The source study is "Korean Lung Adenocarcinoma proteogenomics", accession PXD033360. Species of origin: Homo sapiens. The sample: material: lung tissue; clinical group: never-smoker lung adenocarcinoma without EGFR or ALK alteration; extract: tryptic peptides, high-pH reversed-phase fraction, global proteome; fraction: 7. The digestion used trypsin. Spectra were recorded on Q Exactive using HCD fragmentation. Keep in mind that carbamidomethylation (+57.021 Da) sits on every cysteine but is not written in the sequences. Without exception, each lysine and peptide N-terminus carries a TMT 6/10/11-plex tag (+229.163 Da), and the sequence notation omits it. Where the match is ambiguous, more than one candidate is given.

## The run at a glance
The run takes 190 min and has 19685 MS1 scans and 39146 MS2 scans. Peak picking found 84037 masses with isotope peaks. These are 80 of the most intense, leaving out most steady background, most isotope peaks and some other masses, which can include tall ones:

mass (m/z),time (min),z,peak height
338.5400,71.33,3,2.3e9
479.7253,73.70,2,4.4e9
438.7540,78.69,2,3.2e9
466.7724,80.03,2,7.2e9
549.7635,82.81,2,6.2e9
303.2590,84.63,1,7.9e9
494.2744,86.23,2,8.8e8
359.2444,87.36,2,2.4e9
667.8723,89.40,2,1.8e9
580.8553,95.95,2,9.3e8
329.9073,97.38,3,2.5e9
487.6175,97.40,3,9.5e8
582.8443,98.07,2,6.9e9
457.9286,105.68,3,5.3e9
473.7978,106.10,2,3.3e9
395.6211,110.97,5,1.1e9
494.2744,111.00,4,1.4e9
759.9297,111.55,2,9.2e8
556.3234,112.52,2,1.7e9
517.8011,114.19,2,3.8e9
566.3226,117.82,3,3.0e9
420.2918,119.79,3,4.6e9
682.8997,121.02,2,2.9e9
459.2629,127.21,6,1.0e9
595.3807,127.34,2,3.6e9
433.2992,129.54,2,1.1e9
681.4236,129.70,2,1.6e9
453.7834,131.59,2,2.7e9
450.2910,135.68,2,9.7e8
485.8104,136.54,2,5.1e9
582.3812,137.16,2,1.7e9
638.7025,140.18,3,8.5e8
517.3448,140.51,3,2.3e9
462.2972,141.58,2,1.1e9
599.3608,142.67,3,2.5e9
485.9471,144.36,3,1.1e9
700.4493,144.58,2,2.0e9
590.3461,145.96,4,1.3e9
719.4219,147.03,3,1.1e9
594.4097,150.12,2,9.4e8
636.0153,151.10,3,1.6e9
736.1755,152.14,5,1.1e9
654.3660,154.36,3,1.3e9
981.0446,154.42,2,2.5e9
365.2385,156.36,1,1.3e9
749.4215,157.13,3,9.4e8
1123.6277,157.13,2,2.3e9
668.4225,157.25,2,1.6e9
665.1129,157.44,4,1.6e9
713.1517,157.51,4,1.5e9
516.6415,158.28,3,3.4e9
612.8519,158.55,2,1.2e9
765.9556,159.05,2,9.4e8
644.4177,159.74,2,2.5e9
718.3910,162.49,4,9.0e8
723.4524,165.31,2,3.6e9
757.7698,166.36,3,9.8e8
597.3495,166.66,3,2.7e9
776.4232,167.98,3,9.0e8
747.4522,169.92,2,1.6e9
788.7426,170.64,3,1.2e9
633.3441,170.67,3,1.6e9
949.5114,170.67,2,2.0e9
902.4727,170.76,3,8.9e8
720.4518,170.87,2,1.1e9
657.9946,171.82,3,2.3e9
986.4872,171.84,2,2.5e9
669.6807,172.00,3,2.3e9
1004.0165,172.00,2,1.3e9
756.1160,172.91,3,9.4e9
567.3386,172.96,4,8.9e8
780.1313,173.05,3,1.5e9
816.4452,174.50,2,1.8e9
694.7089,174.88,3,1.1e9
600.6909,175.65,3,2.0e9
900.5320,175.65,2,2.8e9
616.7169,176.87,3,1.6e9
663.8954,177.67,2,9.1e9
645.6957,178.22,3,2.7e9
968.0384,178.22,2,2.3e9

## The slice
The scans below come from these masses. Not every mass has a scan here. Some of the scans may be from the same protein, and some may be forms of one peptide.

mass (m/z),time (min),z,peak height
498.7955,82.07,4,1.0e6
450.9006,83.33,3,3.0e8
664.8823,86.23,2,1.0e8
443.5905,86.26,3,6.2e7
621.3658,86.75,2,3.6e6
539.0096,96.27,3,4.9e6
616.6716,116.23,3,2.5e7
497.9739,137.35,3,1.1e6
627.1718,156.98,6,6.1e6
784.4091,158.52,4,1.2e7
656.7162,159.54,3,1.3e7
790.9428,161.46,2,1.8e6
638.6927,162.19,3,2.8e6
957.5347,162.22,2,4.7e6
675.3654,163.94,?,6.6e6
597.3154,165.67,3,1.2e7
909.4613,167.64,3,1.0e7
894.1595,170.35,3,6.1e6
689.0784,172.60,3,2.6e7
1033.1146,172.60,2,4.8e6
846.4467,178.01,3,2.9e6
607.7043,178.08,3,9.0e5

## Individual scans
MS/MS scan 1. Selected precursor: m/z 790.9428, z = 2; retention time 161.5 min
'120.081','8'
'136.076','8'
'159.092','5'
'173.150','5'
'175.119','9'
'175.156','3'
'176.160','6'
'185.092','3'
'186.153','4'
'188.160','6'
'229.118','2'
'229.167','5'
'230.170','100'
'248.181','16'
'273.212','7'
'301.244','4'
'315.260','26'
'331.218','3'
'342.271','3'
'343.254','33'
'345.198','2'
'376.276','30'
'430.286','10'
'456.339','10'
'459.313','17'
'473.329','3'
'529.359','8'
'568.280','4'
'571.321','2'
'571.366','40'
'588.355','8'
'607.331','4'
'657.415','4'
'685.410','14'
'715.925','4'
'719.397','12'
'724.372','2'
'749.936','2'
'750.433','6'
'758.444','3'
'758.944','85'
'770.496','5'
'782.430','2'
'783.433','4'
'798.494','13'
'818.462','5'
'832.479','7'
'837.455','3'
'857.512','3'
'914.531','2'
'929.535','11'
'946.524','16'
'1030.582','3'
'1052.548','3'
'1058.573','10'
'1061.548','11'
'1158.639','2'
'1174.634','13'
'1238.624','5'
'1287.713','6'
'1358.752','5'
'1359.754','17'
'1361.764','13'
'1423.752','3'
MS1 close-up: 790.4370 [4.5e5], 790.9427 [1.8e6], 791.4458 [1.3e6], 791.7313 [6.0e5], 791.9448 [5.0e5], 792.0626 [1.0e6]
First choice: ILDNLMEM[Oxidation]K
Posterior probability: 99%
From: Sec1 family domain-containing protein 1 (SCFD1, Q8WVM8)
Ion assignments: 230.170 -> tag ion, 315.260 -> a1, 343.254 -> b1, 376.276 -> y1, 456.339 -> b2, 459.313 -> y2-CH4SO, 571.366 -> b3, 588.355 -> y3-CH4SO, 657.415 -> a4, 685.410 -> b4, 719.397 -> y4-CH4SO, 758.944 -> parent-CH4SO++, 770.496 -> a5, 782.430 -> parent-NH3++, 798.494 -> b5, 832.479 -> y5-CH4SO, 929.535 -> b6, 946.524 -> y6-CH4SO, 1030.582 -> a7, 1058.573 -> b7, 1061.548 -> y7-CH4SO, 1174.634 -> y8-CH4SO, 1238.624 -> y8

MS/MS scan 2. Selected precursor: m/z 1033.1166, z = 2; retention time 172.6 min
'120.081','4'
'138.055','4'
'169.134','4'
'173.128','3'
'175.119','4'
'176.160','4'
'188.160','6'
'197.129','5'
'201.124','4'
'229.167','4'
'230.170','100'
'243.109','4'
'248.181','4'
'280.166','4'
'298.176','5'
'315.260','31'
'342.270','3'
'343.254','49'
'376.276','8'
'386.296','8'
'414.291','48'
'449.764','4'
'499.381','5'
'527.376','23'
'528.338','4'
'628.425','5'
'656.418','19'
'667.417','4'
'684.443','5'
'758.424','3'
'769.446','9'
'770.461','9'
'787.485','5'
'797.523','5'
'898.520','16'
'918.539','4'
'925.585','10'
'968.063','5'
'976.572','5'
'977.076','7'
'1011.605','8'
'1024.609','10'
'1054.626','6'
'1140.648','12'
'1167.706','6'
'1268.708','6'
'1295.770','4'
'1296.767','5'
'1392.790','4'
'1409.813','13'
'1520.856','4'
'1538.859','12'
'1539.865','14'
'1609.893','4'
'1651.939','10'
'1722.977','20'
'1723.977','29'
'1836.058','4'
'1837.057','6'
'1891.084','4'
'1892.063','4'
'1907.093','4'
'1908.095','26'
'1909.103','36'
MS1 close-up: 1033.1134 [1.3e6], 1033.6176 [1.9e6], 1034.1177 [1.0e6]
First choice: IALENQLEQLRPVTVL
Posterior probability: 99%
From: RalBP1-associated Eps domain-containing protein 2 (REPS2, Q8NFH8)
Ion assignments: 169.134 -> internal-PV-CO, 173.128 -> internal-VT-CO, 197.129 -> internal-PV, 201.124 -> internal-VT, 230.170 -> tag ion, 243.109 -> internal-NQ, 280.166 -> internal-PVT-H2O, 298.176 -> internal-PVT, 315.260 -> a1, 343.254 -> b1, 386.296 -> a2, 414.291 -> b2, 499.381 -> a3, 527.376 -> b3, 528.338 -> y5, 628.425 -> a4, 656.418 -> b4, 667.417 -> y6-NH3, 684.443 -> y6, 769.446 -> b11++, 770.461 -> b5, 797.523 -> y7, 898.520 -> b6, 925.585 -> y8, 1011.605 -> b7, 1024.609 -> parent-NH3++, 1054.626 -> y9, 1140.648 -> b8, 1167.706 -> y10, 1268.708 -> b9, 1295.770 -> y11, 1296.767 -> y11 M+1, 1392.790 -> y12-NH3, 1409.813 -> y12, 1520.856 -> b11-NH3, 1538.859 -> y13, 1539.865 -> y13 M+1, 1651.939 -> y14, 1722.977 -> y15, 1723.977 -> y15 M+1

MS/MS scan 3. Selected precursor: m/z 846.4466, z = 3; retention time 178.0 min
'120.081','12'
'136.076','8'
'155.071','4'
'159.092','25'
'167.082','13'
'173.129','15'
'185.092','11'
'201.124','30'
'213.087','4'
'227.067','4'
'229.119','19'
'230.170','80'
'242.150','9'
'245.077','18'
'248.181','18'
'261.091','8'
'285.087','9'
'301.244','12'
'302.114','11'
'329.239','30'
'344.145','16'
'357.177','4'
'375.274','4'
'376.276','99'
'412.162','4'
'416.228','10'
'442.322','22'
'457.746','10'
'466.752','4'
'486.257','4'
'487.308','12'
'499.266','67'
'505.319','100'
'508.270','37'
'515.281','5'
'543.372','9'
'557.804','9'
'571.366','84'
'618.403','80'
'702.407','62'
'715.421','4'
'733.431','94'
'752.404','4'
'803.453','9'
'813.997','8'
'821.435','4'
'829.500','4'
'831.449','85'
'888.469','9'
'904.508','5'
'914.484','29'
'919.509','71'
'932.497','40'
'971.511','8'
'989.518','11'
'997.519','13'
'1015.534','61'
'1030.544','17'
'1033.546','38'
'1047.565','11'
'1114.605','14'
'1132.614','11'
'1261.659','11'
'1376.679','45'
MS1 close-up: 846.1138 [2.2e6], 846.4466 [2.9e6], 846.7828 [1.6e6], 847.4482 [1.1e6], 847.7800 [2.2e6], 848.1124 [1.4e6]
First choice: VLEMETTVEDLQWDIEK with an M+1 precursor
Posterior probability: 99%
From: E3 ubiquitin-protein ligase BRE1B (RNF40, O75150)
Ion assignments: 159.092 -> imm. W, 173.129 -> internal-TV-CO, 201.124 -> internal-TV, 227.067 -> internal-ED-H2O, 229.119 -> internal-VE, 230.170 -> tag ion, 242.150 -> internal-LQ, 245.077 -> internal-ED, 261.091 -> internal-EM, 301.244 -> a1, 302.114 -> internal-WD, 329.239 -> b1, 344.145 -> internal-VED, 357.177 -> internal-DLQ, 376.276 -> y1, 442.322 -> b2, 487.308 -> y2-H2O, 505.319 -> y2, 515.281 -> y6-H2O++, 543.372 -> a3, 571.366 -> b3, 618.403 -> y3, 702.407 -> b4, 715.421 -> y4-H2O, 733.431 -> y4, 752.404 -> y10++, 803.453 -> a5, 831.449 -> b5, 904.508 -> a6, 914.484 -> b6-H2O, 919.509 -> y5, 932.497 -> b6, 1015.534 -> b7-H2O, 1030.544 -> y6-NH3, 1033.546 -> b7, 1047.565 -> y6, 1114.605 -> b8-H2O, 1132.614 -> b8, 1261.659 -> b9, 1376.679 -> b10

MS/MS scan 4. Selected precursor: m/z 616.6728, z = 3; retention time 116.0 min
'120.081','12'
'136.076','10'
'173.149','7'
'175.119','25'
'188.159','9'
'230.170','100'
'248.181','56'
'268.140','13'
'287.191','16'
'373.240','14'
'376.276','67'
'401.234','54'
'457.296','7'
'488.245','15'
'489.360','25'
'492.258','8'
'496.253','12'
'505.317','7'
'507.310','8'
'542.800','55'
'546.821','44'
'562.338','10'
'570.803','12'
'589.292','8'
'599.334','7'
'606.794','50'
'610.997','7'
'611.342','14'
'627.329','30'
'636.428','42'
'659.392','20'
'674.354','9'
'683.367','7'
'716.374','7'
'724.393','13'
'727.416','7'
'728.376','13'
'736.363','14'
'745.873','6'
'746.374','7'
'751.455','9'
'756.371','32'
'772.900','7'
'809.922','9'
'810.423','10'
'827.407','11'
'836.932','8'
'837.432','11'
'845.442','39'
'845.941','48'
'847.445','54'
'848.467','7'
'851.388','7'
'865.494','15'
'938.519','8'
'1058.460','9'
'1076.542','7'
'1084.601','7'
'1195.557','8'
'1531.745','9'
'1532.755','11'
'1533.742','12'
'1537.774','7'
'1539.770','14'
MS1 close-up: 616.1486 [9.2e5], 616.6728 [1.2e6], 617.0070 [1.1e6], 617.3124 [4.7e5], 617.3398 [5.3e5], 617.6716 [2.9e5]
First choice: GNPEEARNDFLK
Posterior probability: 99%
From: Dehydrogenase/reductase SDR family member 6 (BDH2, Q9BUT1)
Ion assignments: 120.081 -> imm. F, 230.170 -> tag ion, 287.191 -> b1, 373.240 -> a2, 376.276 -> y1, 401.234 -> b2, 489.360 -> y2, 492.258 -> b7++, 546.821 -> y7++, 599.334 -> a4, 606.794 -> b9++, 610.997 -> parent-NH3+++, 611.342 -> y8++, 627.329 -> b4, 636.428 -> y3, 724.393 -> y10++, 728.376 -> a5, 751.455 -> y4, 756.371 -> b5, 772.900 -> y11-NH3++, 827.407 -> b6, 848.467 -> y5-NH3, 865.494 -> y5, 1195.557 -> b9-NH3

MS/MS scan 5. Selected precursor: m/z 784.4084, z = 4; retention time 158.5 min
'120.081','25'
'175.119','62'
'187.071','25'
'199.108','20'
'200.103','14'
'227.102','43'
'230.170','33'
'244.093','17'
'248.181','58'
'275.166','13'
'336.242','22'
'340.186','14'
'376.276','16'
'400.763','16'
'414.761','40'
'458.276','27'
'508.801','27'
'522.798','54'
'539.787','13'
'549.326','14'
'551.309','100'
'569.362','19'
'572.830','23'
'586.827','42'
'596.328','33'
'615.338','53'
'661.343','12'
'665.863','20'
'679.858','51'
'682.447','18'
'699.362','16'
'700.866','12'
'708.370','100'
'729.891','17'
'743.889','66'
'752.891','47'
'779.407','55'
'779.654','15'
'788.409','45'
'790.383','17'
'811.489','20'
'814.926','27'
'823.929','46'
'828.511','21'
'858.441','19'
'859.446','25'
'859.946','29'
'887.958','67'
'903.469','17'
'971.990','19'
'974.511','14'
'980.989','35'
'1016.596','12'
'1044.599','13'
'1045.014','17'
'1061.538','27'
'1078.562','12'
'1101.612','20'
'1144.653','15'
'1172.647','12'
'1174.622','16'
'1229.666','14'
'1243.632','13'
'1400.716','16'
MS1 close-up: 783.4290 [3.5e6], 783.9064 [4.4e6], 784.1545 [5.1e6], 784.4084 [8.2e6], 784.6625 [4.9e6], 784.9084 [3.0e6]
First choice: RLSLESEGAGEGAAASPELSALEEAFRR with an M+2 precursor
Posterior probability: 99%
From: Tubulin polymerization-promoting protein (TPPP, O94811)
Ion assignments: 120.081 -> imm. F, 175.119 -> y1, 187.071 -> internal-EG, 199.108 -> internal-PE-CO, 200.103 -> internal-GAA, 227.102 -> internal-PE, 230.170 -> tag ion, 244.093 -> internal-GEG, 275.166 -> y4++, 340.186 -> internal-PEL, 414.761 -> b5++, 458.276 -> b6++, 522.798 -> b7++, 539.787 -> y9++, 549.326 -> y4, 551.309 -> b8++, 569.362 -> b3-NH3, 586.827 -> b9++, 596.328 -> y10++, 615.338 -> b10++, 661.343 -> y5-NH3, 679.858 -> b11++, 682.447 -> b4-NH3, 699.362 -> b12-H2O++, 700.866 -> y12-NH3++, 708.370 -> b12++, 743.889 -> b13++, 752.891 -> y13++, 779.407 -> b14++, 779.654 -> parent-NH3++++, 788.409 -> y14++, 790.383 -> y6-NH3, 811.489 -> b5-NH3, 814.926 -> b15++, 823.929 -> y15++, 828.511 -> b5, 858.441 -> b16++, 859.446 -> y16++, 859.946 -> y16++ M+1, 887.958 -> y17++, 903.469 -> y7-NH3, 971.990 -> y19-H2O++, 974.511 -> y8-NH3, 980.989 -> y19++, 1045.014 -> y21++, 1061.538 -> y9-NH3, 1078.562 -> y9, 1101.612 -> b8, 1144.653 -> a9, 1172.647 -> b9, 1174.622 -> y10-NH3, 1229.666 -> b10, 1400.716 -> y12-NH3

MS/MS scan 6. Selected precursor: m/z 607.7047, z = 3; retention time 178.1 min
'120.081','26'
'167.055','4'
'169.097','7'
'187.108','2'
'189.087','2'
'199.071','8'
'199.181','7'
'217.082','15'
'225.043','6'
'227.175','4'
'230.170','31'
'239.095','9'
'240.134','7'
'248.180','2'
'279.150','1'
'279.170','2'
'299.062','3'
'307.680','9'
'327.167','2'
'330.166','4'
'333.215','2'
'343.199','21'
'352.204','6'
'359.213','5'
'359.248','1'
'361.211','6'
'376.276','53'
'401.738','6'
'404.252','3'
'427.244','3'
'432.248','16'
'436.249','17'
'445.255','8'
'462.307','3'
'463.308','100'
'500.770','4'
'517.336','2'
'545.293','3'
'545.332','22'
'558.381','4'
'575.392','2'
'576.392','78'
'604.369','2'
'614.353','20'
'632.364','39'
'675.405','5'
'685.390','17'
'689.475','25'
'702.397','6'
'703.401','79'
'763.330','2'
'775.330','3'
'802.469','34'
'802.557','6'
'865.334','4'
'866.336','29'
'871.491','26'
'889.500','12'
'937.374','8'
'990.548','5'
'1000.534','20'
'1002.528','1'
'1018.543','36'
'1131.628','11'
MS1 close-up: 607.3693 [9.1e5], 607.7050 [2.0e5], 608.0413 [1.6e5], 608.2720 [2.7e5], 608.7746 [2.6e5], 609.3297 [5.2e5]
First choice: MALSAVSELILSK with an M+1 precursor
Posterior probability: 99%
From: Calcium-dependent secretion activator 2 (CADPS2, Q86UW7)
Ion assignments: 169.097 -> internal-VS-H2O, 187.108 -> internal-VS, 189.087 -> internal-SE-CO, 199.071 -> internal-SE-H2O, 199.181 -> internal-LI-CO, 217.082 -> internal-SE, 227.175 -> internal-LI, 230.170 -> tag ion, 330.166 -> internal-SEL, 333.215 -> a1, 343.199 -> internal-ALSA, 359.248 -> y1-NH3, 361.211 -> b1, 376.276 -> y1, 404.252 -> a2, 432.248 -> b2, 463.308 -> y2, 517.336 -> a3, 545.332 -> b3, 558.381 -> y3-H2O, 576.392 -> y3, 604.369 -> a4, 614.353 -> b4-H2O, 632.364 -> b4, 675.405 -> a5, 685.390 -> b5-H2O, 689.475 -> y4, 703.401 -> b5, 802.469 -> b6, 802.557 -> y5, 871.491 -> b7-H2O, 889.500 -> b7, 990.548 -> a8, 1000.534 -> b8-H2O, 1018.543 -> b8, 1131.628 -> b9

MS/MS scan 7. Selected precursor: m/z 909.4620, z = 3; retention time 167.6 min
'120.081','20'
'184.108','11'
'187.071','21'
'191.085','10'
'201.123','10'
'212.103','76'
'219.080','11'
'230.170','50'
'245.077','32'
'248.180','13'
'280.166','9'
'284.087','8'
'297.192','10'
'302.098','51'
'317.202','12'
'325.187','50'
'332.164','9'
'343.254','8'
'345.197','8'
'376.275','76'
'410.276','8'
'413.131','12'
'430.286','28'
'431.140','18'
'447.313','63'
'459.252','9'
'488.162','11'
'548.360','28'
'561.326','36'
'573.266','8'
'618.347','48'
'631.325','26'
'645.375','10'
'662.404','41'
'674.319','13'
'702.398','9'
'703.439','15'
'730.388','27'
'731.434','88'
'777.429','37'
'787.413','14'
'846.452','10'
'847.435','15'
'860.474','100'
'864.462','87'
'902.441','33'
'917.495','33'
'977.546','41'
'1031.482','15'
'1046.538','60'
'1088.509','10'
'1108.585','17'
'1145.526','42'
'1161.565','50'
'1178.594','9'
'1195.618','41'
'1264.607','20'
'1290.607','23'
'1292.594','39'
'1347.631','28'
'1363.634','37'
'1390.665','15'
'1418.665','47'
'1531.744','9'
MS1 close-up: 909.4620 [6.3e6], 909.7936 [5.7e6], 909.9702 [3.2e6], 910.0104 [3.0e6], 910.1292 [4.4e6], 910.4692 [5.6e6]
First choice: SIMGLEGEDEGAISMLSDNTAK
Posterior probability: 99%
From: Sec1 family domain-containing protein 1 (SCFD1, Q8WVM8)
Ion assignments: 187.071 -> internal-EG, 191.085 -> internal-SM-CO, 201.123 -> internal-IS, 219.080 -> internal-SM, 230.170 -> tag ion, 245.077 -> internal-ED, 284.087 -> internal-GED-H2O, 302.098 -> internal-GED, 317.202 -> b1, 332.164 -> internal-ISM, 376.275 -> y1, 430.286 -> b2, 431.140 -> internal-EGED, 447.313 -> y2, 548.360 -> y3, 561.326 -> b3, 618.347 -> b4, 645.375 -> y4-NH3, 662.404 -> y4, 703.439 -> a5, 731.434 -> b5, 777.429 -> y5, 846.452 -> y6-H2O, 847.435 -> y6-NH3, 860.474 -> b6, 864.462 -> y6, 917.495 -> b7, 977.546 -> y7, 1046.538 -> b8, 1108.585 -> y8, 1161.565 -> b9, 1178.594 -> y9-NH3, 1195.618 -> y9, 1290.607 -> b10, 1347.631 -> b11, 1390.665 -> a12, 1418.665 -> b12, 1531.744 -> b13

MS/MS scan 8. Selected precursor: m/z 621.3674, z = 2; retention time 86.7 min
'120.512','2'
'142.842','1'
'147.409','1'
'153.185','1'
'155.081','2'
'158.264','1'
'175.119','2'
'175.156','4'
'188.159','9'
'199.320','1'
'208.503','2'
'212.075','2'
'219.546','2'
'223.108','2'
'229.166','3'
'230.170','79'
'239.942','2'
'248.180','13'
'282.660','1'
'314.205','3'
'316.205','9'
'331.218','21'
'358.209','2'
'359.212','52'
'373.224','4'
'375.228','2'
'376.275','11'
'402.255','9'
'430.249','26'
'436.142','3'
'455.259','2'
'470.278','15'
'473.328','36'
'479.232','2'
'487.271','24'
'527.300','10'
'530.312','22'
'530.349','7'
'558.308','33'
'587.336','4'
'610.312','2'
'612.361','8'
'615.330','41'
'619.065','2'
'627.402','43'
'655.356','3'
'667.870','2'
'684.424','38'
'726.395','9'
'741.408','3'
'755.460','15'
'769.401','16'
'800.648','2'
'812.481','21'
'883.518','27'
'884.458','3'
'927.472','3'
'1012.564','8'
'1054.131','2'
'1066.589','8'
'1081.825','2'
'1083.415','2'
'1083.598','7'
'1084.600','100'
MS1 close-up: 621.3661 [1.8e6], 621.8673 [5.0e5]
First choice: EAGAGPGPK
Posterior probability: 99%
From: Immortalization up-regulated protein (IMUP, Q9GZP8)
Ion assignments: 155.081 -> internal-GP, 230.170 -> tag ion, 314.205 -> y4++, 331.218 -> a1, 359.212 -> b1, 376.275 -> y1, 402.255 -> a2, 430.249 -> b2, 473.328 -> y2, 487.271 -> b3, 530.312 -> a4, 530.349 -> y3, 558.308 -> b4, 587.336 -> a5, 612.361 -> parent-H2O++, 615.330 -> b5, 627.402 -> y4, 684.424 -> y5, 741.408 -> a7, 755.460 -> y6, 769.401 -> b7, 812.481 -> y7, 883.518 -> y8

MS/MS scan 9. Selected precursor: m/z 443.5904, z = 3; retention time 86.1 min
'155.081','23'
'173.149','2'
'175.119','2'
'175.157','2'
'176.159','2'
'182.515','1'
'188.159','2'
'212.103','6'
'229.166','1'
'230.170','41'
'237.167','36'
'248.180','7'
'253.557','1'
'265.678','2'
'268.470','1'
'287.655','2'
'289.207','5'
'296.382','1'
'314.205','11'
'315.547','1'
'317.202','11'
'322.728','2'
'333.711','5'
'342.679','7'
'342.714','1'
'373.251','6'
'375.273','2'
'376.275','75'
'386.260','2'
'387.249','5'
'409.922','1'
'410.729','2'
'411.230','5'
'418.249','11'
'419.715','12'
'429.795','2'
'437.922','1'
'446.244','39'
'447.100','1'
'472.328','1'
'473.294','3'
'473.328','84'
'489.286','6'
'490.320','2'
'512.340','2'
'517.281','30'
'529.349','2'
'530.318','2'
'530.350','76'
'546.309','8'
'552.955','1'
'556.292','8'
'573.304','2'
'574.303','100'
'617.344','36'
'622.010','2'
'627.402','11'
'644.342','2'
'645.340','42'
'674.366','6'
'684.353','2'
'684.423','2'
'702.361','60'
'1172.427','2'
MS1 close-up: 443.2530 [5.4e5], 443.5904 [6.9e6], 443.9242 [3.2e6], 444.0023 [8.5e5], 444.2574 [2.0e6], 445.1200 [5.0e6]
Against scan 8, the neutral mass is about 87.03 Da heavier. Shared peaks include that scan's y1, y2, y3, y4, y4++ and y5. Shifted by that mass: that scan's b1 to 446.244 (b2 here), b2 to 517.281 (b3 here), b3 to 574.303 (b4 here), b4 to 645.340 (b5 here), b5 to 702.361 (b6 here).
First choice: SEAGAGPGPK
Posterior probability: 99%
From: Immortalization up-regulated protein (IMUP, Q9GZP8)
Ion assignments: 155.081 -> internal-GP, 212.103 -> internal-GPG, 230.170 -> tag ion, 237.167 -> y2++, 265.678 -> y3++, 289.207 -> a1, 314.205 -> y4++, 317.202 -> b1, 342.714 -> y5++, 376.275 -> y1, 418.249 -> a2, 446.244 -> b2, 473.328 -> y2, 489.286 -> a3, 512.340 -> y3-H2O, 517.281 -> b3, 530.350 -> y3, 546.309 -> a4, 556.292 -> b4-H2O, 574.303 -> b4, 617.344 -> a5, 627.402 -> y4, 645.340 -> b5, 674.366 -> a6, 684.353 -> b6-H2O, 684.423 -> y5, 702.361 -> b6

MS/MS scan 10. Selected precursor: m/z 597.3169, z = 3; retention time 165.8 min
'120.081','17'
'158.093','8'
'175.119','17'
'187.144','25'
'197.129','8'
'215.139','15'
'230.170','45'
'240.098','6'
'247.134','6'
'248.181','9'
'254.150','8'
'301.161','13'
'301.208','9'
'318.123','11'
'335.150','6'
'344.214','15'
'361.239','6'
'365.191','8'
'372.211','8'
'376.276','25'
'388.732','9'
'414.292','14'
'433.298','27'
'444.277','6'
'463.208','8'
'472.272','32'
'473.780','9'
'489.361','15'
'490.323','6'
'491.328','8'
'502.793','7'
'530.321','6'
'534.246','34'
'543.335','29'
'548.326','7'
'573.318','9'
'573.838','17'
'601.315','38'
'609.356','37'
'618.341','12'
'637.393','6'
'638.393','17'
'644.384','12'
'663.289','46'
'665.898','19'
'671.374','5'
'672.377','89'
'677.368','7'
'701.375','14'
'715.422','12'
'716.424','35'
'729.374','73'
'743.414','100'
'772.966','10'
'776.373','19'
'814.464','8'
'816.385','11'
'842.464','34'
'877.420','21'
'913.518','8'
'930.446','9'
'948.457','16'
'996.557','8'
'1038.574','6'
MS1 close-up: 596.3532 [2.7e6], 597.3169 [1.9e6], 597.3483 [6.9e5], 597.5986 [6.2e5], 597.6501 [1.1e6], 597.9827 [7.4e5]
First choice: ALEEAVATLEAQCR
Posterior probability: 99%
From: Actin filament-associated protein 1-like 1 (AFAP1L1, Q8TED9)
Ion assignments: 158.093 -> y1-NH3, 175.119 -> y1, 230.170 -> tag ion, 301.208 -> b1, 318.123 -> y2-NH3, 335.150 -> y2, 414.292 -> b2, 463.208 -> y3, 534.246 -> y4, 543.335 -> b3, 644.384 -> a4, 663.289 -> y5, 672.377 -> b4, 715.422 -> a5, 743.414 -> b5, 776.373 -> y6, 877.420 -> y7, 913.518 -> b7, 930.446 -> y8-H2O, 948.457 -> y8, 996.557 -> b8-H2O

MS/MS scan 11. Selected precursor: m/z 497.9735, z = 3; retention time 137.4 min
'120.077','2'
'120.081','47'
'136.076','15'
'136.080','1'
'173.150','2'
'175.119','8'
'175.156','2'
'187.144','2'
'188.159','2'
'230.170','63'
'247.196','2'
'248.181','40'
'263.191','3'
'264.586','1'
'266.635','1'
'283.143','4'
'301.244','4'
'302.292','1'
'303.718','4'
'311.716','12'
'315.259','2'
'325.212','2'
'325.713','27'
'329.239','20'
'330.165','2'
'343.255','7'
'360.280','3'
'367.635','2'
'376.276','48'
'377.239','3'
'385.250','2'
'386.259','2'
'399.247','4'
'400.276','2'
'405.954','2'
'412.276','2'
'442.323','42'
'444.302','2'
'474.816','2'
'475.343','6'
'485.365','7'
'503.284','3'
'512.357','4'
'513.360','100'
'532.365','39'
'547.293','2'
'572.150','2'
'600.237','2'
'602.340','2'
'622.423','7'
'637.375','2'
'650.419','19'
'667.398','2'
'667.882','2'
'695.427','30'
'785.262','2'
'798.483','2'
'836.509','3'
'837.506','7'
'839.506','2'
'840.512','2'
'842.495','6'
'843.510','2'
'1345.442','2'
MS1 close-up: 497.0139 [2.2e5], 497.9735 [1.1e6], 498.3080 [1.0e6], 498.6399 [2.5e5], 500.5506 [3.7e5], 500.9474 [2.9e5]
First choice: VLAHFYGVK
Posterior probability: 99%
From: Steroid hormone receptor ERR1 (ESRRA, P11474)
Ion assignments: 120.081 -> imm. F, 136.076 -> imm. Y, 230.170 -> tag ion, 301.244 -> a1, 325.713 -> b4++, 329.239 -> b1, 376.276 -> y1, 399.247 -> b5++, 442.323 -> b2, 475.343 -> y2, 485.365 -> a3, 513.360 -> b3, 532.365 -> y3, 622.423 -> a4, 650.419 -> b4, 695.427 -> y4, 842.495 -> y5

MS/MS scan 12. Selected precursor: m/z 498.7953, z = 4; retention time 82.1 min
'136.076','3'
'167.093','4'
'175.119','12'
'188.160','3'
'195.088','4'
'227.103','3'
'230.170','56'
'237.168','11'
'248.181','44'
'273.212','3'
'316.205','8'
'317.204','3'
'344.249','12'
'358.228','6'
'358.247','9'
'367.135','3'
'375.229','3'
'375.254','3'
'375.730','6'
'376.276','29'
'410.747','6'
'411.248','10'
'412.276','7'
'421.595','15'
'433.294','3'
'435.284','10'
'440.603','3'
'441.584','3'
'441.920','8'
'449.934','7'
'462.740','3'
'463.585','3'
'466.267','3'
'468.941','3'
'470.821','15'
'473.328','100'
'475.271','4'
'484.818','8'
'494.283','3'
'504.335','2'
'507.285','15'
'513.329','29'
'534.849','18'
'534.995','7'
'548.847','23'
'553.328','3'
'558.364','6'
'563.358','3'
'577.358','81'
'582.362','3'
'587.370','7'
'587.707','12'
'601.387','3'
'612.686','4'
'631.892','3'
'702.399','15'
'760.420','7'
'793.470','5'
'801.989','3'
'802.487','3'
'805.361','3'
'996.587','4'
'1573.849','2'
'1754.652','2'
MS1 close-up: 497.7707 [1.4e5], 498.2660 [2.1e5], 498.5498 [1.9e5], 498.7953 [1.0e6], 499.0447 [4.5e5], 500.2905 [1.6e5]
First choice: QKPGVGAGHGGDPK
Posterior probability: 99%
From: Immortalization up-regulated protein (IMUP, Q9GZP8)
Ion assignments: 167.093 -> internal-GH-CO, 195.088 -> internal-GH, 230.170 -> tag ion, 237.168 -> y2++, 358.228 -> b1, 358.247 -> b2++, 367.135 -> internal-HGGD, 376.276 -> y1, 435.284 -> b4++, 449.934 -> b10+++, 468.941 -> b11+++, 473.328 -> y2, 484.818 -> b5++, 507.285 -> b12+++, 513.329 -> b6++, 548.847 -> b7++, 577.358 -> b8++, 702.399 -> y5, 760.420 -> b12++, 996.587 -> parent++

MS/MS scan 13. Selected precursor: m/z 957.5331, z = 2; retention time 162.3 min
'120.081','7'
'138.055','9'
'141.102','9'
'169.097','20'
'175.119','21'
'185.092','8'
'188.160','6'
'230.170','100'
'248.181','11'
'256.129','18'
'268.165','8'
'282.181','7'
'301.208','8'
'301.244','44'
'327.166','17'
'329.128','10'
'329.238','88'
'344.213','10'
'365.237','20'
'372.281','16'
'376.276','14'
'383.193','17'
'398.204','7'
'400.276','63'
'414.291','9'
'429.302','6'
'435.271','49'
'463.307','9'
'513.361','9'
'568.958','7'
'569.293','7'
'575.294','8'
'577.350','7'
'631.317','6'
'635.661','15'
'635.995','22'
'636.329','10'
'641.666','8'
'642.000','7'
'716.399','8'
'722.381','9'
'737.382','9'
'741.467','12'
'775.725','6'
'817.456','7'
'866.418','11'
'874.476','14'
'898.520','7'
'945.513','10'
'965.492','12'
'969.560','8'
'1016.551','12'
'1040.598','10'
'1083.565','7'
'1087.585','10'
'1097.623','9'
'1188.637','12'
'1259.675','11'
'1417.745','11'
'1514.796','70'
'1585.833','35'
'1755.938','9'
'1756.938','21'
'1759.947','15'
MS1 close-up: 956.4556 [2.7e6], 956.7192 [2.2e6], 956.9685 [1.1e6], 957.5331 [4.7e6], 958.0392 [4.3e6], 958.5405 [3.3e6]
First choice: VAPGTATAAAGPVADLFR
Posterior probability: 99%
From: RalBP1-associated Eps domain-containing protein 2 (REPS2, Q8NFH8)
Ion assignments: 120.081 -> imm. F, 141.102 -> internal-AP-CO, 169.097 -> internal-AP, 175.119 -> y1, 230.170 -> tag ion, 256.129 -> internal-PGT, 268.165 -> internal-PVA, 301.244 -> a1, 327.166 -> internal-APGT, 329.238 -> b1, 372.281 -> a2, 383.193 -> internal-PVAD, 400.276 -> b2, 435.271 -> y3, 817.456 -> y7, 874.476 -> y8, 898.520 -> b8, 945.513 -> y9, 969.560 -> b9, 1016.551 -> y10, 1040.598 -> b10, 1087.585 -> y11, 1097.623 -> b11, 1188.637 -> y12, 1259.675 -> y13, 1417.745 -> y15, 1514.796 -> y16, 1585.833 -> y17

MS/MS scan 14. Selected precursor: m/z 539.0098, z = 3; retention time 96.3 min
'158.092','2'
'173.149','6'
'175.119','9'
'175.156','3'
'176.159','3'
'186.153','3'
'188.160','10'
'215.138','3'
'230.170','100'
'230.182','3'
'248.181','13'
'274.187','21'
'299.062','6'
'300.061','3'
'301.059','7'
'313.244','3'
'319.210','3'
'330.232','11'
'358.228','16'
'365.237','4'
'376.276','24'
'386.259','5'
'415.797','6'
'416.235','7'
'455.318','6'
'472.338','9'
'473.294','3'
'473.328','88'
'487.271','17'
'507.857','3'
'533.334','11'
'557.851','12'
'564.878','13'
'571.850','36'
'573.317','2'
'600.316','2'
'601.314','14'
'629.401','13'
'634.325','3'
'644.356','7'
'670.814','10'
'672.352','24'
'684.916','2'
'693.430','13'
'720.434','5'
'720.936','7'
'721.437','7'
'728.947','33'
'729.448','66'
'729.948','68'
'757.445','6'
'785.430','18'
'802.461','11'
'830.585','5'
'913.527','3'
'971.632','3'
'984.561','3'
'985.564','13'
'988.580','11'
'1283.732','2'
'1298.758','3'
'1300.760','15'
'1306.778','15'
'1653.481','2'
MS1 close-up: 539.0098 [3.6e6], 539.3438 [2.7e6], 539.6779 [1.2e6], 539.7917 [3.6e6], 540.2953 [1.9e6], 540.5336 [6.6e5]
First choice: QENALKPK
Posterior probability: 99%
From: Large ribosomal subunit protein mL52 (MRPL52, Q86TS9)
Ion assignments: 230.170 -> tag ion, 330.232 -> a1, 358.228 -> b1, 376.276 -> y1, 415.797 -> y3++, 455.318 -> y2-H2O, 472.338 -> y4++, 473.328 -> y2, 487.271 -> b2, 507.857 -> y5++, 533.334 -> parent-NH3+++, 564.878 -> y6++, 571.850 -> b6++, 573.317 -> a3, 601.314 -> b3, 629.401 -> y7++, 644.356 -> a4, 672.352 -> b4, 757.445 -> a5, 785.430 -> b5, 830.585 -> y3

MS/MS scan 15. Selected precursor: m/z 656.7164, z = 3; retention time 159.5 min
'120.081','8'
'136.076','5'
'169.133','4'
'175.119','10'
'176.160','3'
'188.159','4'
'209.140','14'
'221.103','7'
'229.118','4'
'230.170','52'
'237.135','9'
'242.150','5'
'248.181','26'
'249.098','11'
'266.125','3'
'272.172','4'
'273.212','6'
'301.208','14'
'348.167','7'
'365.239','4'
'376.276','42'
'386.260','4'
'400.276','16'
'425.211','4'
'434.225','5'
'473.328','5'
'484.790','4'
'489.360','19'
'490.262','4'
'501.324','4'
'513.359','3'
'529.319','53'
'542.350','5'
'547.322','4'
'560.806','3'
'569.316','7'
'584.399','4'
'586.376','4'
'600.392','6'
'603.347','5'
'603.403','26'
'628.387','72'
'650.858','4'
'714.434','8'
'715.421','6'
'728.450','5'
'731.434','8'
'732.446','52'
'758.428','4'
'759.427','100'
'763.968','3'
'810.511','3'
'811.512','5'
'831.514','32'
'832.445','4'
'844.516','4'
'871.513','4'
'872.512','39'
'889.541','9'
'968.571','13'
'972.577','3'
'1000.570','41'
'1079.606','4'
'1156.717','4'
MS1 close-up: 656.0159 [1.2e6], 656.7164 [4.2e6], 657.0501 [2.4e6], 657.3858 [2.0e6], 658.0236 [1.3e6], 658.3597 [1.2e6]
First choice: AVEVMIQHVENLK
Posterior probability: 99%
From: Inositol 1,4,5-triphosphate receptor associated 2 (IRAG2, Q12912)
Ion assignments: 209.140 -> internal-HV-CO, 229.118 -> internal-VE, 230.170 -> tag ion, 237.135 -> internal-HV, 242.150 -> internal-IQ, 266.125 -> internal-QH, 273.212 -> a1, 301.208 -> b1, 376.276 -> y1, 400.276 -> b2, 484.790 -> y6++, 489.360 -> y2, 501.324 -> a3, 529.319 -> b3, 560.806 -> b8-NH3++, 569.316 -> b8++, 586.376 -> y3-NH3, 600.392 -> a4, 603.403 -> y3, 628.387 -> b4, 714.434 -> y4-H2O, 715.421 -> y4-NH3, 731.434 -> a5, 732.446 -> y4, 759.427 -> b5, 831.514 -> y5, 844.516 -> a6, 872.512 -> b6, 968.571 -> y6, 972.577 -> a7, 1000.570 -> b7, 1079.606 -> y7-NH3

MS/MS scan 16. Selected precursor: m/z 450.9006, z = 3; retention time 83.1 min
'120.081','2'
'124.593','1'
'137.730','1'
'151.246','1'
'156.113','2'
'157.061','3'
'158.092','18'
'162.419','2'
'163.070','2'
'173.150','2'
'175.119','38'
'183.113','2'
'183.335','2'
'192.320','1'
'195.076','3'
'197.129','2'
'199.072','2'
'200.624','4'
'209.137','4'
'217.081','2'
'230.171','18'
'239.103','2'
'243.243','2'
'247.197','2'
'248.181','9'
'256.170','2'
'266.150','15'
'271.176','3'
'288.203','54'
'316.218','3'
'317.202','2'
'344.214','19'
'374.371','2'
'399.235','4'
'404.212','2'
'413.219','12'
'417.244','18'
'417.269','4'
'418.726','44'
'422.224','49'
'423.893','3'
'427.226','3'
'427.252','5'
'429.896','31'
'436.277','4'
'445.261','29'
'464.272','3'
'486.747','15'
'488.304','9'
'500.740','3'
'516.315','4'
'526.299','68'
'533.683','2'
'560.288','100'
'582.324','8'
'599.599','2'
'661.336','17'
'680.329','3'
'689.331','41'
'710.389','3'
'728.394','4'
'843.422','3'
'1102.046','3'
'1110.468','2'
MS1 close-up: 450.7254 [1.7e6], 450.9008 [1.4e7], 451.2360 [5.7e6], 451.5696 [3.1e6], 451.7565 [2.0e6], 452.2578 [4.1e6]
First choice: no confident match

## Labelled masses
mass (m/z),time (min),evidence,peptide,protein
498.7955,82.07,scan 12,QKPGVGAGHGGDPK,IMUP
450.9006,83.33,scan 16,no label,-
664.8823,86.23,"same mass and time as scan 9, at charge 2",SEAGAGPGPK,IMUP
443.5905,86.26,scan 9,SEAGAGPGPK,IMUP
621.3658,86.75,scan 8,EAGAGPGPK,IMUP
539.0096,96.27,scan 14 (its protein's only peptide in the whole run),QENALKPK,MRPL52 (rests on one peptide)
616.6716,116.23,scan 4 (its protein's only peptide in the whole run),GNPEEARNDFLK,BDH2 (rests on one peptide)
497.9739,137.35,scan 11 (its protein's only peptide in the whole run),VLAHFYGVK,ESRRA (rests on one peptide)
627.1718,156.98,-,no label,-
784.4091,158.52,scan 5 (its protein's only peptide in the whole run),RLSLESEGAGEGAAASPELSALEEAFRR with an M+2 precursor,TPPP (rests on one peptide)
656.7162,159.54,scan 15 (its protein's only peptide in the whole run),AVEVMIQHVENLK,IRAG2 (rests on one peptide)
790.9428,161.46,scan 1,ILDNLMEM[Oxidation]K,SCFD1
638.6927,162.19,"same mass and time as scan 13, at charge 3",VAPGTATAAAGPVADLFR,REPS2
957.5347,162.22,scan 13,VAPGTATAAAGPVADLFR,REPS2
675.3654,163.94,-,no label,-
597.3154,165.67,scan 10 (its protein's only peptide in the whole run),ALEEAVATLEAQCR,AFAP1L1 (rests on one peptide)
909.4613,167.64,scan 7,SIMGLEGEDEGAISMLSDNTAK,SCFD1
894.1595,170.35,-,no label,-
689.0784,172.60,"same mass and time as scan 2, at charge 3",IALENQLEQLRPVTVL,REPS2
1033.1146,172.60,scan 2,IALENQLEQLRPVTVL,REPS2
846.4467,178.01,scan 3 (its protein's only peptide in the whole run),VLEMETTVEDLQWDIEK with an M+1 precursor,RNF40 (rests on one peptide)
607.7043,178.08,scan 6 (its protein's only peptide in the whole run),MALSAVSELILSK with an M+1 precursor,CADPS2 (rests on one peptide)

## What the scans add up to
- Scans 1 and 7: 2 peptides of Sec1 family domain-containing protein 1 (SCFD1, Q8WVM8). These scans cover residues 360-381 and 550-558 of its 642 residues.
- Scans 2 and 13: 2 peptides of RalBP1-associated Eps domain-containing protein 2 (REPS2, Q8NFH8). These scans cover residues 63-80 and 645-660 of its 660 residues.
- Scans 8, 9 and 12: 3 peptides of Immortalization up-regulated protein (IMUP, Q9GZP8). These scans cover residues 14-27 and 37-46 of its 106 residues.